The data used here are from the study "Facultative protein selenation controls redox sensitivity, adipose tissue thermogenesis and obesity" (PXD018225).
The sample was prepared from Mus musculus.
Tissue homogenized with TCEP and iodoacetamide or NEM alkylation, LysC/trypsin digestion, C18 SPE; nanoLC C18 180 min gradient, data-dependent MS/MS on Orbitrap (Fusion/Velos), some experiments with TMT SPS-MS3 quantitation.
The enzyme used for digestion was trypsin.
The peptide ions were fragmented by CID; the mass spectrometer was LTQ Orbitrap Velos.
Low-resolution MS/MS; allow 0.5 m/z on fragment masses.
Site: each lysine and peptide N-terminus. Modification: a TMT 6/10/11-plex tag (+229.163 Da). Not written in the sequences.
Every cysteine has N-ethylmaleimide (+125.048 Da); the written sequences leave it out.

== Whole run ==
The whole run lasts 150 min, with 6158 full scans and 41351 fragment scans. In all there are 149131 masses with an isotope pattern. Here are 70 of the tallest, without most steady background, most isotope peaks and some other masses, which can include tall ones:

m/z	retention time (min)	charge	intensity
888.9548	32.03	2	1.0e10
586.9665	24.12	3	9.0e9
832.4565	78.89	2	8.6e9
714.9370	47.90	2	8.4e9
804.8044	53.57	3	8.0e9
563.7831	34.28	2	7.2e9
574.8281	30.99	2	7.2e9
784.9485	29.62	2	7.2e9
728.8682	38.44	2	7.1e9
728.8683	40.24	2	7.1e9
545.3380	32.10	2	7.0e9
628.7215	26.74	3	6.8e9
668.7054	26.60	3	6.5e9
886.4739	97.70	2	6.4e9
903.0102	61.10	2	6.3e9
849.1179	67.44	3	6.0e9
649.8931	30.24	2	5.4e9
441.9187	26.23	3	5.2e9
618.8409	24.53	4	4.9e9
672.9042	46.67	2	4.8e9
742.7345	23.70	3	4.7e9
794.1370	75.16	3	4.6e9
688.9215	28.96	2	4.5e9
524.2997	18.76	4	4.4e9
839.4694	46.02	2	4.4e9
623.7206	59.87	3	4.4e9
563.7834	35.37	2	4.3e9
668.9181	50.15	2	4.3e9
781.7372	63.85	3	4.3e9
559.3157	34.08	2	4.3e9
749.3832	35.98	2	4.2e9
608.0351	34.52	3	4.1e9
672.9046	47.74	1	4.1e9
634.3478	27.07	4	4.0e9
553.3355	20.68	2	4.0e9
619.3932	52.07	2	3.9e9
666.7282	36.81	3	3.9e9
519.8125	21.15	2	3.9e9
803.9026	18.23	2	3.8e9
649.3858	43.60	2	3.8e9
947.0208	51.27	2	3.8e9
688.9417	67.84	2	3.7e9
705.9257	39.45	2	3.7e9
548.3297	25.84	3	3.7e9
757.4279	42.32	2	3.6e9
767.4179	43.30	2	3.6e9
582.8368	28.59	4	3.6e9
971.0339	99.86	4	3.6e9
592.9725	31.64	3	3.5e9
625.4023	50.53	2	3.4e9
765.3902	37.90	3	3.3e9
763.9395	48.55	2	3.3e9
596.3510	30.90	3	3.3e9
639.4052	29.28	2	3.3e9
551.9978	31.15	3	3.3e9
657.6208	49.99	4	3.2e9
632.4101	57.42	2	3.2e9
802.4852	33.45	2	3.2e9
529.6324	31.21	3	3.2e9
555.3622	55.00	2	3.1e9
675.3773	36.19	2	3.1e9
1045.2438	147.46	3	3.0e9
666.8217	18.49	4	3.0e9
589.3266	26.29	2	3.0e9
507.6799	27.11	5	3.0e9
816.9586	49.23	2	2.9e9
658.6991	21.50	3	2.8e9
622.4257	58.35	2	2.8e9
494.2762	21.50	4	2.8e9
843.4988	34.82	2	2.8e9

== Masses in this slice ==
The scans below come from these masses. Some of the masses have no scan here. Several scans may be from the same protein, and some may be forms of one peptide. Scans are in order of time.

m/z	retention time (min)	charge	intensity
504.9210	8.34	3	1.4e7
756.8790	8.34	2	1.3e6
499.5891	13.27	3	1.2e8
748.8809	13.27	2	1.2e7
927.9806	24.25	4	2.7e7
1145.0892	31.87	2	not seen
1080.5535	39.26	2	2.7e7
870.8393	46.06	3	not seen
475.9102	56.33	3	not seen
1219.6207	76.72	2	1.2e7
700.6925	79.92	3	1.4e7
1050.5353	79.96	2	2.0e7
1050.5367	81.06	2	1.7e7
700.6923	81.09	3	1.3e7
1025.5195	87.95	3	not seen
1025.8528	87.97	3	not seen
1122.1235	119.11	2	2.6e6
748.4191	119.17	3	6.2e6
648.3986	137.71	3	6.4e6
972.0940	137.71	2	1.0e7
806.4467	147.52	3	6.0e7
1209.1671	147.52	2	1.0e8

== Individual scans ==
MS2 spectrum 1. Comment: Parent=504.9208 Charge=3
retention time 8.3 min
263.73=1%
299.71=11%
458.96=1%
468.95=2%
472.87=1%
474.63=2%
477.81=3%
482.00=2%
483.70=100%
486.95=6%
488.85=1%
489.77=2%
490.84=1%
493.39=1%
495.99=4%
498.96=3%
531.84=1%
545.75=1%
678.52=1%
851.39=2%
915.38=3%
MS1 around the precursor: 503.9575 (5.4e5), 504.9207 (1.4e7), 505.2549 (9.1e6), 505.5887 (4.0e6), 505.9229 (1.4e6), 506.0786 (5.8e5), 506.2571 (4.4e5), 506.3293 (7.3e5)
ID: RPDGSSFNM(ox)TR
How sure: 90%
Lower-ranked matches: none close
Fragment matches:
299.71  b3^2
483.70  b2
498.96  precursor-H2O^3
915.38  y8

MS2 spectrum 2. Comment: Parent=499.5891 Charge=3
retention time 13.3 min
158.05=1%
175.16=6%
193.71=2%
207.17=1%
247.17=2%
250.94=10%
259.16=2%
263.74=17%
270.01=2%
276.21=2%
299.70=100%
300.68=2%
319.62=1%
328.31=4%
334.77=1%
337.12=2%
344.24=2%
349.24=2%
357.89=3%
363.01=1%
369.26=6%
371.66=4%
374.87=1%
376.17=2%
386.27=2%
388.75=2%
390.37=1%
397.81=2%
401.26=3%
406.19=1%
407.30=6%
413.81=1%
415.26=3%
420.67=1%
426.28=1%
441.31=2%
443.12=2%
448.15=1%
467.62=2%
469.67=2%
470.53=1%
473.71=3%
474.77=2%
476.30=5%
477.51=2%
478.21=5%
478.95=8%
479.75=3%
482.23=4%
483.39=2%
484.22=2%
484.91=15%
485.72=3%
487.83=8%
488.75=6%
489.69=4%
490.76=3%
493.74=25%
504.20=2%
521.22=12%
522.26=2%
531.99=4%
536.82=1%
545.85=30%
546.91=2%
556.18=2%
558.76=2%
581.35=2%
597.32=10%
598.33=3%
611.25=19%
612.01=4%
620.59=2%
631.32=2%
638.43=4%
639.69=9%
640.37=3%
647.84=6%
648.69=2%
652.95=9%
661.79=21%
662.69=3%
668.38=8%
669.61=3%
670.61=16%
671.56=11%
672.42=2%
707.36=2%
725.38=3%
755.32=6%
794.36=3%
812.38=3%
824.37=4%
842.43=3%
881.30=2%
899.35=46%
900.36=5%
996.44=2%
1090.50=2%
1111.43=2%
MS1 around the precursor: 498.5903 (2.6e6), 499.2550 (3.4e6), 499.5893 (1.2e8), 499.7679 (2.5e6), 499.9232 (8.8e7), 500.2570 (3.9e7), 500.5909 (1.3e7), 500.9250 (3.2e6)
ID: RPDGSSFNMTR
How sure: 99%
Lower-ranked matches: none close
Fragment matches:
175.16  y1
193.71  b1^2
276.21  y2
299.70  b3^2
371.66  b5^2
386.27  b1
407.30  y3
415.26  b6^2
493.74  precursor-H2O^3
521.22  y4
522.26  y4 M+1
545.85  b8^2
611.25  b9^2
638.43  b4-NH3
652.95  b10-H2O^2
661.79  b10^2
668.38  y5
725.38  b5-NH3
755.32  y6
812.38  b6-NH3
824.37  y7-H2O
842.43  y7
899.35  y8
900.36  y8 M+1

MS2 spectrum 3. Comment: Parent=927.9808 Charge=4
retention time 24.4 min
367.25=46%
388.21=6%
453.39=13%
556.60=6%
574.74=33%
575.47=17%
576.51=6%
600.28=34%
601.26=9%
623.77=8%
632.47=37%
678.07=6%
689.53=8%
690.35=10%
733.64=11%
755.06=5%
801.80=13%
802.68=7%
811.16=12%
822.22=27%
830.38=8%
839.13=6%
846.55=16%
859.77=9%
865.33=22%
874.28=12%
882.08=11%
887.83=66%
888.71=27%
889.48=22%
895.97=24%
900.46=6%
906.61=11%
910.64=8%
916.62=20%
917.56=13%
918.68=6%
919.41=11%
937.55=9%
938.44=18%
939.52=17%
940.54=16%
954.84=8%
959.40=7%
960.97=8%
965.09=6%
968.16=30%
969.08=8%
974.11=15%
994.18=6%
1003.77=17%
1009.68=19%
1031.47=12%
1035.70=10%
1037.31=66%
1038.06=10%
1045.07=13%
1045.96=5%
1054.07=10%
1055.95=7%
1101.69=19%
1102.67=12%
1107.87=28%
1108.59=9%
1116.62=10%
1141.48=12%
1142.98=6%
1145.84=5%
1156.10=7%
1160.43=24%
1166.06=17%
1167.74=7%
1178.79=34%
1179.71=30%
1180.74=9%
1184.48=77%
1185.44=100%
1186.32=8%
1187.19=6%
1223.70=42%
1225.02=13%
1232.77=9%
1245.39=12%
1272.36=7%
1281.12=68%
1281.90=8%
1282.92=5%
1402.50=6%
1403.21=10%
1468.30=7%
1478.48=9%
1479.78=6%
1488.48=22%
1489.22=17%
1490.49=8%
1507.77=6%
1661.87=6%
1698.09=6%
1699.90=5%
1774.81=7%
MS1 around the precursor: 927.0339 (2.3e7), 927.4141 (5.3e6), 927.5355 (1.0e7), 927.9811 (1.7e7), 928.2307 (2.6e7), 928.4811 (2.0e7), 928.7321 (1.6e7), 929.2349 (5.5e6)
ID: GTPDTGAASEEKGDTAAALEDDNEGDKK
How sure: 99%
Lower-ranked matches: none close
Fragment matches:
367.25  y2^2
388.21  b2
453.39  y4^2
574.74  y6^2
600.28  b4
601.26  b4 M+1
632.47  y7^2
733.64  y2
811.16  y10^2
822.22  y17^3
846.55  y11^2
865.33  y18^3
882.08  y12^2
887.83  b14^2
900.46  b8
938.44  b15^2
960.97  y21^3
965.09  b16-H2O^2
968.16  y14^2
974.11  b16^2
1003.77  y23^3
1009.68  b17^2
1037.31  y24^3
1045.07  b18^2 or y16-H2O^2
1054.07  y16^2
1101.69  b19^2
1116.62  b10
1166.06  b20^2
1223.70  b21^2
1232.77  y17^2
1245.39  b11
1281.12  b22^2
1479.78  b26-H2O^2
1507.77  y9
1774.81  b14

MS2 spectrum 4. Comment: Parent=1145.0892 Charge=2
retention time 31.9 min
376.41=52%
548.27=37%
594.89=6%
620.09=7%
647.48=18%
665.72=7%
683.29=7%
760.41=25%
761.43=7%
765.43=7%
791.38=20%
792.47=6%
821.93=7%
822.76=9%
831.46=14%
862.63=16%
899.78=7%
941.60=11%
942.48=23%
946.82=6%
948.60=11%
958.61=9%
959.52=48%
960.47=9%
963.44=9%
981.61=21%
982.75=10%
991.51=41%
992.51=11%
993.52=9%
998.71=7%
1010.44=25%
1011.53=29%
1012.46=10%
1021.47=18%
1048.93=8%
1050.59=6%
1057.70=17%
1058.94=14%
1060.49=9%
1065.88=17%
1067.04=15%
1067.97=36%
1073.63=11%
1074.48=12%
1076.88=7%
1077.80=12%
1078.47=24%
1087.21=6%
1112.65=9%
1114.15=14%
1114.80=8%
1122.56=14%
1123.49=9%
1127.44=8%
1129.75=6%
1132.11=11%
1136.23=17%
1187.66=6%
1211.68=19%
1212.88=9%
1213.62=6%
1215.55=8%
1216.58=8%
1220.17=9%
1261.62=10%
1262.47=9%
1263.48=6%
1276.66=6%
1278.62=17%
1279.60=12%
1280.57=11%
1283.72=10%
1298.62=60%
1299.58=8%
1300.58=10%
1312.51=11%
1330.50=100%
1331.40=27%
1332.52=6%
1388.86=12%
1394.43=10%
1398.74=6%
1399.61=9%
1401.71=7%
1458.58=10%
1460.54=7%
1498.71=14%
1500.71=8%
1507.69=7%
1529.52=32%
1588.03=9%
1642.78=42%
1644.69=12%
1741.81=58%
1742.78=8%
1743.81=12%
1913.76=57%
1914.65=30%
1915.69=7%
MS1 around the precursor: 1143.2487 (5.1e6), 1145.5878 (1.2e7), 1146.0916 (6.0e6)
ID: CVAYAESHDQALVGDK
How sure: 99%
Lower-ranked matches: none close
Fragment matches:
376.41  y1
548.27  y3
647.48  y4
665.72  b9^2
760.41  y5
761.43  y5 M+1
765.43  b11^2
791.38  b4
792.47  b4 M+1
821.93  b12^2
831.46  y6
941.60  y7-H2O
942.48  y7-NH3
959.52  y7
960.47  y7 M+1
963.44  a6
991.51  b6
992.51  b6 M+1
1050.59  a7
1060.49  b7-H2O
1074.48  y8
1078.47  b7
1136.23  precursor-H2O^2
1211.68  y9
1215.55  b8
1298.62  y10
1299.58  y10 M+1
1312.51  b9-H2O
1330.50  b9
1331.40  b9 M+1
1458.58  b10
1498.71  y12
1529.52  b11
1642.78  b12
1741.81  b13
1742.78  b13 M+1
1913.76  b15
1914.65  b15 M+1

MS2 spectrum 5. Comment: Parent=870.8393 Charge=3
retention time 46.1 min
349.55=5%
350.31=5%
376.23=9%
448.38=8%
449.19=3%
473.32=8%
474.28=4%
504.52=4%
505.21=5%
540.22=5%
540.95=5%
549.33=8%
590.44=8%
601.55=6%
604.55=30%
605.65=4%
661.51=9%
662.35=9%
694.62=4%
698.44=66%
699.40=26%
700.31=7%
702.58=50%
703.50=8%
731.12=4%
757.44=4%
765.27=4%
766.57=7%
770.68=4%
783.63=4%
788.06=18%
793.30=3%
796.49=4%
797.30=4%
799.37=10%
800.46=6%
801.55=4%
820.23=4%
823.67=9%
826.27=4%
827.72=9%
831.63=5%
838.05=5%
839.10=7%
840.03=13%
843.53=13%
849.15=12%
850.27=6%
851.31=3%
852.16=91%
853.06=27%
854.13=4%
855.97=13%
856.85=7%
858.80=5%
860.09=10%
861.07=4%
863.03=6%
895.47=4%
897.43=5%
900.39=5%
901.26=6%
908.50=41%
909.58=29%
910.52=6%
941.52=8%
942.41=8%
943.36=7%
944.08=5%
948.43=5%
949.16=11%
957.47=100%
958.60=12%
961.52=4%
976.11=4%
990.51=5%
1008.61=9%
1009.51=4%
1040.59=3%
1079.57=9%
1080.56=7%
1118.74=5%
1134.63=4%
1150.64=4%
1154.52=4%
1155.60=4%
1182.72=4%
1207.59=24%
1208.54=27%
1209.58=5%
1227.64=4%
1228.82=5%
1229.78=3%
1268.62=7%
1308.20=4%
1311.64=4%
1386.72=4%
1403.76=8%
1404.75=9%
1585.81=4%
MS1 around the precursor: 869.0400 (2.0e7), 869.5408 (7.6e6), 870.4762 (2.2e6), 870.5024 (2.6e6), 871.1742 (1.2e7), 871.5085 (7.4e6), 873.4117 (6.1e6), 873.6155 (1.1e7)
ID: NFVAPHLAQPVGNQPLPPGAK
How sure: 99%
Lower-ranked matches: none close
Fragment matches:
376.23  y1
473.32  b2-H2O
540.22  b8^2
590.44  b3
604.55  y10^2 or b9^2
698.44  y5
699.40  y5 M+1
702.58  y12^2 or b11^2
766.57  y13^2
788.06  b13^2
852.16  b14^2
895.47  b6
908.50  y7
909.58  y7 M+1
957.47  b16^2
990.51  b7-H2O
1008.61  b7
1009.51  b7 M+1
1079.57  b8
1080.56  b8 M+1
1150.64  y9
1207.59  b9 or y10
1403.76  y12 or b11

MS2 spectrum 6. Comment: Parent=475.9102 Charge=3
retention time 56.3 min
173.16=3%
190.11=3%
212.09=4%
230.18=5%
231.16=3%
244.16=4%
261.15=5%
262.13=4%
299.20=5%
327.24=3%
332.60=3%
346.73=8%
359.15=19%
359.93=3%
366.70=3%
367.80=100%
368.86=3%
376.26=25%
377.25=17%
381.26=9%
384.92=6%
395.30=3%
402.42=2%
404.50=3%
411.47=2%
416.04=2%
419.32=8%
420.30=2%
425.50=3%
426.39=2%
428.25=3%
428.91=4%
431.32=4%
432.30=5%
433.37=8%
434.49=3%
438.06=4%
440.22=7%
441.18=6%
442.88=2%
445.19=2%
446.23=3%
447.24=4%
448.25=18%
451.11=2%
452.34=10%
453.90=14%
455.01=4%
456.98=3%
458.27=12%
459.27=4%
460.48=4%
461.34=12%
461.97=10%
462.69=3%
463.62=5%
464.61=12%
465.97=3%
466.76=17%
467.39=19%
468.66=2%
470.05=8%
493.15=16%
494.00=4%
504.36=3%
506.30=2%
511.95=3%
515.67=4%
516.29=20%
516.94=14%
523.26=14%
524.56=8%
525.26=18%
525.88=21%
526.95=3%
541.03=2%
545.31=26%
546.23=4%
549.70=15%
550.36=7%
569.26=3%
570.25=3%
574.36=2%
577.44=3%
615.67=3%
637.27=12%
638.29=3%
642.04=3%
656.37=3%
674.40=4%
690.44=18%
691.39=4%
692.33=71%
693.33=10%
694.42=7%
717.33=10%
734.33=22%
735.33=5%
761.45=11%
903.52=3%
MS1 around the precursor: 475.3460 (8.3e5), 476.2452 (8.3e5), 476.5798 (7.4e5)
ID: WEFPNFNSR
How sure: 99%
Lower-ranked matches: none close
Fragment matches:
244.16  y2-H2O
367.80  y6^2
376.26  y3
452.34  b5^2
516.94  b6-H2O^2
523.26  y4
525.88  b6^2
545.31  b2
546.23  b2 M+1
637.27  y5
638.29  y5 M+1
692.33  b3
693.33  b3 M+1
717.33  y6-NH3
734.33  y6
735.33  y6 M+1
903.52  b5

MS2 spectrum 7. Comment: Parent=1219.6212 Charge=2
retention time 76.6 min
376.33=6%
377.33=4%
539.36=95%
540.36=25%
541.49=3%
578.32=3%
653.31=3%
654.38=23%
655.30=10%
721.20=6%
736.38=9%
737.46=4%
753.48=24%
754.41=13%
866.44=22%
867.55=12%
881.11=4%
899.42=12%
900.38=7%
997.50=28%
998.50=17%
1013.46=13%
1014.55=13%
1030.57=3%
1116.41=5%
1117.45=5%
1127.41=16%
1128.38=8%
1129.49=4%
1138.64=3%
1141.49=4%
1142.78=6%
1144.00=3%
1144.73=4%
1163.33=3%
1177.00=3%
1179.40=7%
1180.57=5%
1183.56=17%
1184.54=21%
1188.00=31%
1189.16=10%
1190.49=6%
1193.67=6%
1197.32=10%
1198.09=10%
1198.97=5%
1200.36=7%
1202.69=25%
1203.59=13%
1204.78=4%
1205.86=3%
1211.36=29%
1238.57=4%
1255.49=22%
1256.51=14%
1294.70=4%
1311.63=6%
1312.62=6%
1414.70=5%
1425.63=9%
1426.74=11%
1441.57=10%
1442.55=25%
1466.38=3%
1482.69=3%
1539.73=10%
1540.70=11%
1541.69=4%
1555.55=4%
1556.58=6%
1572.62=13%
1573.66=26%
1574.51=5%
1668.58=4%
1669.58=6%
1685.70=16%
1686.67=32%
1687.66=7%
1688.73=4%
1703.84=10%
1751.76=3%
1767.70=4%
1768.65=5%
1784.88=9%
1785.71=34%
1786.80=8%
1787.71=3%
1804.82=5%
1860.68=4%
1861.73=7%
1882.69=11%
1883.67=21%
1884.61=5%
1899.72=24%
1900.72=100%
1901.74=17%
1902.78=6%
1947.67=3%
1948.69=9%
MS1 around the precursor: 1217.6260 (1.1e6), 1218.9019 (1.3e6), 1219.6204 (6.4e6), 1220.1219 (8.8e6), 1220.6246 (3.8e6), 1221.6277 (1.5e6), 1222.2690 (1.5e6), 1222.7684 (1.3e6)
ID: FNSGTYNNQWMIVDYK
How sure: 99%
Lower-ranked matches: none close
Fragment matches:
376.33  y1
539.36  y2
540.36  y2 M+1
578.32  b3
654.38  y3
655.30  y3 M+1
736.38  b5 or y4-NH3
753.48  y4
754.41  y4 M+1
866.44  y5
867.55  y5 M+1
899.42  b6
900.38  b6 M+1
997.50  y6
998.50  y6 M+1
1013.46  b7
1127.41  b8
1128.38  b8 M+1
1183.56  y7
1238.57  b9-NH3
1255.49  b9
1256.51  b9 M+1
1294.70  y8-NH3
1311.63  y8
1312.62  y8 M+1
1425.63  y9
1441.57  b10
1539.73  y10
1540.70  y10 M+1
1555.55  b11-NH3
1572.62  b11
1685.70  b12
1767.70  b13-NH3
1768.65  b13-NH3 M+1
1784.88  b13
1899.72  b14

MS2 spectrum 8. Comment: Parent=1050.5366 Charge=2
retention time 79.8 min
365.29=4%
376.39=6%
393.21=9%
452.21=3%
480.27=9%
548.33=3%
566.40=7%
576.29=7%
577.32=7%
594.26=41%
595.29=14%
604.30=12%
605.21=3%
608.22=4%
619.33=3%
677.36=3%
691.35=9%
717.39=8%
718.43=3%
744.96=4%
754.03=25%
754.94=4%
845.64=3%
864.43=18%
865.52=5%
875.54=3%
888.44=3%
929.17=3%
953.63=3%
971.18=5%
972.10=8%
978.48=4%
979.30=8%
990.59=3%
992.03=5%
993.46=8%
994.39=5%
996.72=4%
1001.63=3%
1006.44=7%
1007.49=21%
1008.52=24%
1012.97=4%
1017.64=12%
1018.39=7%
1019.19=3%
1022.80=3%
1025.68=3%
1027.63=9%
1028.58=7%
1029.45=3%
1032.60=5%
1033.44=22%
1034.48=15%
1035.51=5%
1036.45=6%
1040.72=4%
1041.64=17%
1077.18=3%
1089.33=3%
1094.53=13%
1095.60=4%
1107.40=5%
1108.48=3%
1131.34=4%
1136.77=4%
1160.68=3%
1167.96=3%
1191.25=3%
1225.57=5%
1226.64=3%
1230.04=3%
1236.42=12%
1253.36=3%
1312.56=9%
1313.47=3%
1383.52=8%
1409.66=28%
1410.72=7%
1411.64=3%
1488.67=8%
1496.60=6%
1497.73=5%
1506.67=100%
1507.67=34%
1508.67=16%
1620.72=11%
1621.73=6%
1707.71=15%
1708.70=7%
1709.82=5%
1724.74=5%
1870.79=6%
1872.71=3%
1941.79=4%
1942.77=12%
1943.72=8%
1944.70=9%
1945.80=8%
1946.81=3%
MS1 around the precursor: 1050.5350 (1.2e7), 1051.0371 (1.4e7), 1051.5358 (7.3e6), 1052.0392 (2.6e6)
ID: YSNPPSMTEFLCK
How sure: 99%
Lower-ranked matches: none close
Fragment matches:
365.29  a1
393.21  b1
452.21  a2
480.27  b2
566.40  a3
576.29  b3-H2O
577.32  b3-NH3
594.26  b3
595.29  b3 M+1
604.30  y2
605.21  y2 M+1
691.35  b4
717.39  y3
718.43  y3 M+1
754.03  y10^2
864.43  y4
865.52  y4 M+1
875.54  b6
978.48  a7
993.46  y5
994.39  y5 M+1
1006.44  b7
1041.64  precursor-H2O^2
1094.53  y6
1095.60  y6 M+1
1107.40  b8
1108.48  b8 M+1
1225.57  y7
1226.64  y7 M+1
1236.42  b9
1312.56  y8
1313.47  y8 M+1
1383.52  b10
1409.66  y9
1410.72  y9 M+1
1488.67  y10-H2O
1496.60  b11
1497.73  b11 M+1
1506.67  y10
1507.67  y10 M+1
1620.72  y11
1621.73  y11 M+1
1707.71  y12 or b12-NH3
1724.74  b12

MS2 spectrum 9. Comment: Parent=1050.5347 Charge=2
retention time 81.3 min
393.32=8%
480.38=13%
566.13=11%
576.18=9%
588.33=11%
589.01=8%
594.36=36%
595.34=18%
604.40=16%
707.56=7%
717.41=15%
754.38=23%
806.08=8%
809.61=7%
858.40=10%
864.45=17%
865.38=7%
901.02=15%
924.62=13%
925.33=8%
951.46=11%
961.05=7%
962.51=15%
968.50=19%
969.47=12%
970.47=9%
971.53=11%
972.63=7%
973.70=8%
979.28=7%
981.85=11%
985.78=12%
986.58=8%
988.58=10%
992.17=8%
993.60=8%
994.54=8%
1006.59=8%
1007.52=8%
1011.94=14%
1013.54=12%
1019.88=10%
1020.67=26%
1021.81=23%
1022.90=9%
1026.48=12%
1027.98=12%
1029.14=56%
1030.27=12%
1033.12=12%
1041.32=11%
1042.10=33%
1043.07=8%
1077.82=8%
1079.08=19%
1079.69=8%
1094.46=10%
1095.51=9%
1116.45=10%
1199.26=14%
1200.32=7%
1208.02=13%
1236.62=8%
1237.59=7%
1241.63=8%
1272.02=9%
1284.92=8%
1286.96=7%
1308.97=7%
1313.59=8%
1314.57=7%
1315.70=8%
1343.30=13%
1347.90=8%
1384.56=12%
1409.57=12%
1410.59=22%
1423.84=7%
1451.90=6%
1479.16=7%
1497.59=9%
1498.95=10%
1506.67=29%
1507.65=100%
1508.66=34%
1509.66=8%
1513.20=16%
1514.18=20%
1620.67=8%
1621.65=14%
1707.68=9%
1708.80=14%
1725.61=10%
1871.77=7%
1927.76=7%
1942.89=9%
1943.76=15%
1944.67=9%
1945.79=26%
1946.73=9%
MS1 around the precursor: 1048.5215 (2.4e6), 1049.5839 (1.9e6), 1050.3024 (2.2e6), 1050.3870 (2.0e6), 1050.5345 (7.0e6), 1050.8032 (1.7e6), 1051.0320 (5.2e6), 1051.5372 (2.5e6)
The same precursor as scan 8, but 2 min later. The peaks in common include scan 8's y2, y3, y4, y5, y6, y9, y10 and y11.
ID: YSNPPSMTEFLCK
How sure: 99%
Lower-ranked matches: none close
Fragment matches:
393.32  b1
480.38  b2
566.13  a3
576.18  b3-H2O
594.36  b3
595.34  b3 M+1
604.40  y2
717.41  y3
858.40  b6-NH3
864.45  y4
865.38  y4 M+1
988.58  b7-H2O
993.60  y5
1006.59  b7
1094.46  y6
1236.62  b9
1237.59  b9 M+1
1409.57  y9
1506.67  y10
1620.67  y11
1707.68  y12 or b12-NH3

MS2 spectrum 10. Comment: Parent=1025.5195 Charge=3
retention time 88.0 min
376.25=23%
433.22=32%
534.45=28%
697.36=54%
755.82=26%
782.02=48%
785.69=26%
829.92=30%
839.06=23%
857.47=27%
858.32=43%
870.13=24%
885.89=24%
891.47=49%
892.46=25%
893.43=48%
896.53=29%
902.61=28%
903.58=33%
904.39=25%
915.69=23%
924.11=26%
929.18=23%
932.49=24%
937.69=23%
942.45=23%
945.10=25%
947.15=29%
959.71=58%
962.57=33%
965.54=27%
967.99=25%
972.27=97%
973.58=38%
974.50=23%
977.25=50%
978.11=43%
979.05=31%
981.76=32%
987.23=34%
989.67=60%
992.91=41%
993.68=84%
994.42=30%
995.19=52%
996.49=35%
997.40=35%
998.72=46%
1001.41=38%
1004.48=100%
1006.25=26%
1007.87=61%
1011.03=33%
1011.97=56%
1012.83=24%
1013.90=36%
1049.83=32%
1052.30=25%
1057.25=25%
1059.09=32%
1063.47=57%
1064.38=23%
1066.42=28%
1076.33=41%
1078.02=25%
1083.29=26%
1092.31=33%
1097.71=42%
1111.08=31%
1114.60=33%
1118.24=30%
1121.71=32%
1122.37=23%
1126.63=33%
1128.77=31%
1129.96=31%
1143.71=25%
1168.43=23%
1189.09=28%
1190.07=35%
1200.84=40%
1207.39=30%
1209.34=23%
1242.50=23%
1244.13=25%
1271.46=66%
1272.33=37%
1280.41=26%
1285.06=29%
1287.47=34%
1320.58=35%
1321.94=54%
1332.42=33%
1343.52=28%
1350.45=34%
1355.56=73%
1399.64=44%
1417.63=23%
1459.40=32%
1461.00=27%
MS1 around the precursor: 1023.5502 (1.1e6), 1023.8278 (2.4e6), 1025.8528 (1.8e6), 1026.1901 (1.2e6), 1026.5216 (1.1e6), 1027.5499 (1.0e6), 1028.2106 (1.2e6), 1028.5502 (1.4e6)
ID: QAFTDVATGSLGQGLGAACGM(ox)AYTGK
How sure: 99%
Lower-ranked matches: none close
Fragment matches:
376.25  y1
433.22  y2
697.36  y4
782.02  b14^2
785.69  y13^2
891.47  b6
892.46  b6 M+1
902.61  b17^2
929.18  b18-H2O^2
962.57  b7
1052.30  b19^2
1057.25  y19^2
1063.47  b8
1064.38  b8 M+1
1271.46  y9
1272.33  y9 M+1
1320.58  b11
1399.64  y11

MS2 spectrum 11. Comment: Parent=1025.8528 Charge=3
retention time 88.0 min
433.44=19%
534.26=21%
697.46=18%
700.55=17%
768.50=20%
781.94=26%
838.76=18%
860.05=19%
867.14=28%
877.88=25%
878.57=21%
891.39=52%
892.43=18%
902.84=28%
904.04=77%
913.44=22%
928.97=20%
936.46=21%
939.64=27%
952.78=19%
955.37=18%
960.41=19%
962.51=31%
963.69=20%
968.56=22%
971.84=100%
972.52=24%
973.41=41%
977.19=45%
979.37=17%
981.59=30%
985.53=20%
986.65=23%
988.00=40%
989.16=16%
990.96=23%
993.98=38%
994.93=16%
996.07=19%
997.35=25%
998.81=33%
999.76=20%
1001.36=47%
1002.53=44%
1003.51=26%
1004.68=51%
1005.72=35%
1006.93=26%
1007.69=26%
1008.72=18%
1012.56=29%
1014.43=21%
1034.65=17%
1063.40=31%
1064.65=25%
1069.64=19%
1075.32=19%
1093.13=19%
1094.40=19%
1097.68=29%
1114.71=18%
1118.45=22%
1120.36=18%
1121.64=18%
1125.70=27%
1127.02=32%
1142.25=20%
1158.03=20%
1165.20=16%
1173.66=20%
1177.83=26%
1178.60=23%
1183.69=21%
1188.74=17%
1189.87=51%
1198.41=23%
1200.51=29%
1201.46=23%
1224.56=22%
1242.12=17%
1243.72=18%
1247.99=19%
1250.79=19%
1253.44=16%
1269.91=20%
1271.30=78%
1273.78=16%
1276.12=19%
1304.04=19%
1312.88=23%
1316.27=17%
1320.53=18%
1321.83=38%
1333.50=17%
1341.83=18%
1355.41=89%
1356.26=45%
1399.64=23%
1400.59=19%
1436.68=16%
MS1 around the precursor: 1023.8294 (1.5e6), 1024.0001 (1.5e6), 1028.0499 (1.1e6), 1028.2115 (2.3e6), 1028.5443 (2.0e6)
ID: QAFTDVATGSLGQGLGAACGM(ox)AYTGK picked at isotope +1
How sure: 98%
Lower-ranked matches: none close
Fragment matches:
534.26  y3
697.46  y4
768.50  y5
781.94  b14^2
867.14  b16^2
877.88  y15^2
891.39  b6
892.43  b6 M+1
962.51  b7
963.69  b7 M+1
972.52  y7
1063.40  b8
1120.36  b9
1142.25  y21^2
1189.87  b22^2
1200.51  y8
1201.46  y8 M+1
1271.30  b23^2 or y9
1320.53  b11
1321.83  b24^2
1399.64  y11
1400.59  y11 M+1

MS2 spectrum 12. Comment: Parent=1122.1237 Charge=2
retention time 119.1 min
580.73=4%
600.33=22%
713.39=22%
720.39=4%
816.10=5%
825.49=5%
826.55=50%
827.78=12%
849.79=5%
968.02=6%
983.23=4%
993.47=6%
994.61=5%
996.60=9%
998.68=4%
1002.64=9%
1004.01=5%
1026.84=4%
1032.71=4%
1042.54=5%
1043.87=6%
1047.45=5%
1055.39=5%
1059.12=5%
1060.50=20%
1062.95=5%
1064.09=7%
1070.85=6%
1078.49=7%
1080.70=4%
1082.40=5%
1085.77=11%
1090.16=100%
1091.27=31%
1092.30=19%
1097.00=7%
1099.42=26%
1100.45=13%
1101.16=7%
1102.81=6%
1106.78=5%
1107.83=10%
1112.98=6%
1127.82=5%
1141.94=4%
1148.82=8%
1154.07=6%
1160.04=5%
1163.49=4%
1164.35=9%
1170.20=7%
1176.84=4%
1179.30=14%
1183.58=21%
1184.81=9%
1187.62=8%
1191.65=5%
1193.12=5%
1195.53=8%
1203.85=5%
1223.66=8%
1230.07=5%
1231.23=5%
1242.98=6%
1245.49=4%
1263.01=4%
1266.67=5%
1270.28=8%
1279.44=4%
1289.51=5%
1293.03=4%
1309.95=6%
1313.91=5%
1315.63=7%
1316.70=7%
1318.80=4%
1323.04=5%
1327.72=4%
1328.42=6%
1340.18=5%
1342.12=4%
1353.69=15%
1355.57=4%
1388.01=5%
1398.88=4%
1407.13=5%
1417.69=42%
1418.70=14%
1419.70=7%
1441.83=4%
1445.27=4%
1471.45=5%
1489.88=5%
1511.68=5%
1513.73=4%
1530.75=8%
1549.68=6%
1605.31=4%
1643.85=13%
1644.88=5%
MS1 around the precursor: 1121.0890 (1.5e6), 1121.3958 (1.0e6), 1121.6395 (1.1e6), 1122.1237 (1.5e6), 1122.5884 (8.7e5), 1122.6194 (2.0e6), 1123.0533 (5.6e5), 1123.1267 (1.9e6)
ID: LAADLLPFIPSM(ox)TPGEVAR
How sure: 90%
Lower-ranked matches: none close
Fragment matches:
600.33  b4
713.39  b5
826.55  b6
1060.50  y10
1183.58  b9
1417.69  y13
1418.70  y13 M+1
1513.73  y14-NH3
1530.75  y14
1643.85  y15
1644.88  y15 M+1

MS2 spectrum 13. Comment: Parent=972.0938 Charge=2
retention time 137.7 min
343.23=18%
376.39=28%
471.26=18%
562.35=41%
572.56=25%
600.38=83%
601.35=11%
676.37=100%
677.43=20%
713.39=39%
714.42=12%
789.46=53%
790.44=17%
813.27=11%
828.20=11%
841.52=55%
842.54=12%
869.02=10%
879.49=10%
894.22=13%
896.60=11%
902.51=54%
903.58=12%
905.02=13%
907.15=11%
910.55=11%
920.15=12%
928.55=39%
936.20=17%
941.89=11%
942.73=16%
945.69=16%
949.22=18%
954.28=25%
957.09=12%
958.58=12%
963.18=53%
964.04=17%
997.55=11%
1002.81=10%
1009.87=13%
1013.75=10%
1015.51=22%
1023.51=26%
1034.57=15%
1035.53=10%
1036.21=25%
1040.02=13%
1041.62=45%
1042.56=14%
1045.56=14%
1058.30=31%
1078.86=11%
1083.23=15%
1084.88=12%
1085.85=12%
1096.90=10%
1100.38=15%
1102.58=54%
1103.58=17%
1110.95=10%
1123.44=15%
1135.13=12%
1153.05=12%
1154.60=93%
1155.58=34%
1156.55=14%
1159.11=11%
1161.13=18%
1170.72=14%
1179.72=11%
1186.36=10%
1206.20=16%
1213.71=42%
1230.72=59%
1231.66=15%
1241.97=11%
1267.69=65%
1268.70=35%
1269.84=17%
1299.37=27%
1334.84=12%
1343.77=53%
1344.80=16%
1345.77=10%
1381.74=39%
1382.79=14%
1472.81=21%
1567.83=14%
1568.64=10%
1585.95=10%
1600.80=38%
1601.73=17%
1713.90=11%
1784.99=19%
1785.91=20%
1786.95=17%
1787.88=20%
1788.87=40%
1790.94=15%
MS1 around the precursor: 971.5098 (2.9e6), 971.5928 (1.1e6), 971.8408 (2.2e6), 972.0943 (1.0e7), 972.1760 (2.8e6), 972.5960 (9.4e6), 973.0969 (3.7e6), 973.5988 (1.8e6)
ID: LQEIQSLLINWK
How sure: 99%
Lower-ranked matches: none close
Fragment matches:
343.23  b1
376.39  y1
471.26  b2
562.35  y2
600.38  b3
601.35  b3 M+1
676.37  y3
677.43  y3 M+1
713.39  b4
714.42  b4 M+1
789.46  y4
790.44  y4 M+1
841.52  b5
842.54  b5 M+1
902.51  y5
903.58  y5 M+1
910.55  b6-H2O
928.55  b6
963.18  precursor-H2O^2
1015.51  y6
1023.51  b7-H2O
1041.62  b7
1042.56  b7 M+1
1102.58  y7
1103.58  y7 M+1
1154.60  b8
1155.58  b8 M+1
1213.71  y8-NH3
1230.72  y8
1231.66  y8 M+1
1267.69  b9
1268.70  b9 M+1
1343.77  y9
1344.80  y9 M+1
1381.74  b10
1382.79  b10 M+1
1472.81  y10
1567.83  b11
1568.64  b11 M+1
1600.80  y11
1601.73  y11 M+1

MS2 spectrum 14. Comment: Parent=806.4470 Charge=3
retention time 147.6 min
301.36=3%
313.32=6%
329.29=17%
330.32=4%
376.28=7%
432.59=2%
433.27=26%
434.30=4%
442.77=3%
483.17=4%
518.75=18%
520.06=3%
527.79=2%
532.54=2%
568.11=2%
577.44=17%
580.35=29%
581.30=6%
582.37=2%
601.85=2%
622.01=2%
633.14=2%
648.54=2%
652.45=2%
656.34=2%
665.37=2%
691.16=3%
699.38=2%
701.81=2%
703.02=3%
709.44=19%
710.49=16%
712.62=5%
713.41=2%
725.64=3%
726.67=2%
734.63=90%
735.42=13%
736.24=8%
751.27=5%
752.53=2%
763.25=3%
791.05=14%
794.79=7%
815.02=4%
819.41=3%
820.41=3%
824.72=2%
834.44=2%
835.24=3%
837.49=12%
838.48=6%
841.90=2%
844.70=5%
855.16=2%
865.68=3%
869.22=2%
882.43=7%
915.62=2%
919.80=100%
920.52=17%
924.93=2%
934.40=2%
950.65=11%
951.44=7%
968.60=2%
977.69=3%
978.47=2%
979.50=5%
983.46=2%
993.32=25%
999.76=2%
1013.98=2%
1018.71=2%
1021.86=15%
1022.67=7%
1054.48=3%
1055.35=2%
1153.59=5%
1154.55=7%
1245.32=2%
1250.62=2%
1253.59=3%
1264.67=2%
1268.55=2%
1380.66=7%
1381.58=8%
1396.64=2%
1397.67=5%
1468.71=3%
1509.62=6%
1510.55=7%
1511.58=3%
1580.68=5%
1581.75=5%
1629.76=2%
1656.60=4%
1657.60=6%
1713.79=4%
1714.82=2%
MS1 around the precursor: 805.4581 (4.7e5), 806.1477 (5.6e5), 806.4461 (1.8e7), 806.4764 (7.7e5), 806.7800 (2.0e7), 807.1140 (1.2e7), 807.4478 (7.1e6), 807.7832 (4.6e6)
ID: VPPEVMTAVDQALQEFGK
How sure: 99%
Lower-ranked matches: none close
Fragment matches:
301.36  a1
329.29  b1
376.28  y1
433.27  y2
434.30  y2 M+1
577.44  b9^2
580.35  y3
581.30  y3 M+1
652.45  b4
709.44  y4
734.63  b12^2
791.05  b13^2
837.49  y5
838.48  y5 M+1
882.43  b6
919.80  b15^2
950.65  y6
993.32  b16^2
1021.86  b17^2
1153.59  b9
1264.67  y9

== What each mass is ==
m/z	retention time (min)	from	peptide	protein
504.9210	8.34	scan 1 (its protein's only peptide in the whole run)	RPDGSSFNM(ox)TR	Aldoa (rests on one peptide)
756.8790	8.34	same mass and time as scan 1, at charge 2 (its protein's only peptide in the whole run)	RPDGSSFNM(ox)TR	Aldoa (rests on one peptide)
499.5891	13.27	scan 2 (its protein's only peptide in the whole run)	RPDGSSFNMTR	Aldoa (rests on one peptide)
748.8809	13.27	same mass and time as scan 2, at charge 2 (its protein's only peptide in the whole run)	RPDGSSFNMTR	Aldoa (rests on one peptide)
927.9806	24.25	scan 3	GTPDTGAASEEKGDTAAALEDDNEGDKK	Eif5b
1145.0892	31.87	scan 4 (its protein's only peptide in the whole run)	CVAYAESHDQALVGDK	Gbe1 (rests on one peptide)
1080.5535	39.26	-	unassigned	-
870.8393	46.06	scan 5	NFVAPHLAQPVGNQPLPPGAK	Tbrg4
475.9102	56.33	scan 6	WEFPNFNSR	Tbrg4
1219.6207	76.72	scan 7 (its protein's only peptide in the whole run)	FNSGTYNNQWMIVDYK	Plbd2 (rests on one peptide)
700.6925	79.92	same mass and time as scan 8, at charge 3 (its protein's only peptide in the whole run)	YSNPPSMTEFLCK	Agpat5 (rests on one peptide)
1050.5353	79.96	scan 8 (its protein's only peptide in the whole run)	YSNPPSMTEFLCK	Agpat5 (rests on one peptide)
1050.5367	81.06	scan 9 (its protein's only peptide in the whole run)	YSNPPSMTEFLCK	Agpat5 (rests on one peptide)
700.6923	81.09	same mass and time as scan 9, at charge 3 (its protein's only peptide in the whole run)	YSNPPSMTEFLCK	Agpat5 (rests on one peptide)
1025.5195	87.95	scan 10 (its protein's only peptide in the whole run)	QAFTDVATGSLGQGLGAACGM(ox)AYTGK	Tkt (rests on one peptide)
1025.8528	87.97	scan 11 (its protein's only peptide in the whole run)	QAFTDVATGSLGQGLGAACGM(ox)AYTGK picked at isotope +1	Tkt (rests on one peptide)
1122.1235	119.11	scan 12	LAADLLPFIPSM(ox)TPGEVAR	Tbrg4
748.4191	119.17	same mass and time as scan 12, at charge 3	LAADLLPFIPSM(ox)TPGEVAR	Tbrg4
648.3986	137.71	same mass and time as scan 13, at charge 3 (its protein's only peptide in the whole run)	LQEIQSLLINWK	Plekhg3 (rests on one peptide)
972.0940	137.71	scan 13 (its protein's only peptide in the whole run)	LQEIQSLLINWK	Plekhg3 (rests on one peptide)
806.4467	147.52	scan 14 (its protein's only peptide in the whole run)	VPPEVMTAVDQALQEFGK	Decr2 (rests on one peptide)
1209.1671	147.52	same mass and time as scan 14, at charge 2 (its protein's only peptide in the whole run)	VPPEVMTAVDQALQEFGK	Decr2 (rests on one peptide)

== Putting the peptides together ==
- Scans 5, 6 and 12: 3 peptides of FAST kinase domain-containing protein 4 (Tbrg4, Q91YM4). These scans cover residues 314-332, 538-558 and 565-573 of its 630 residues.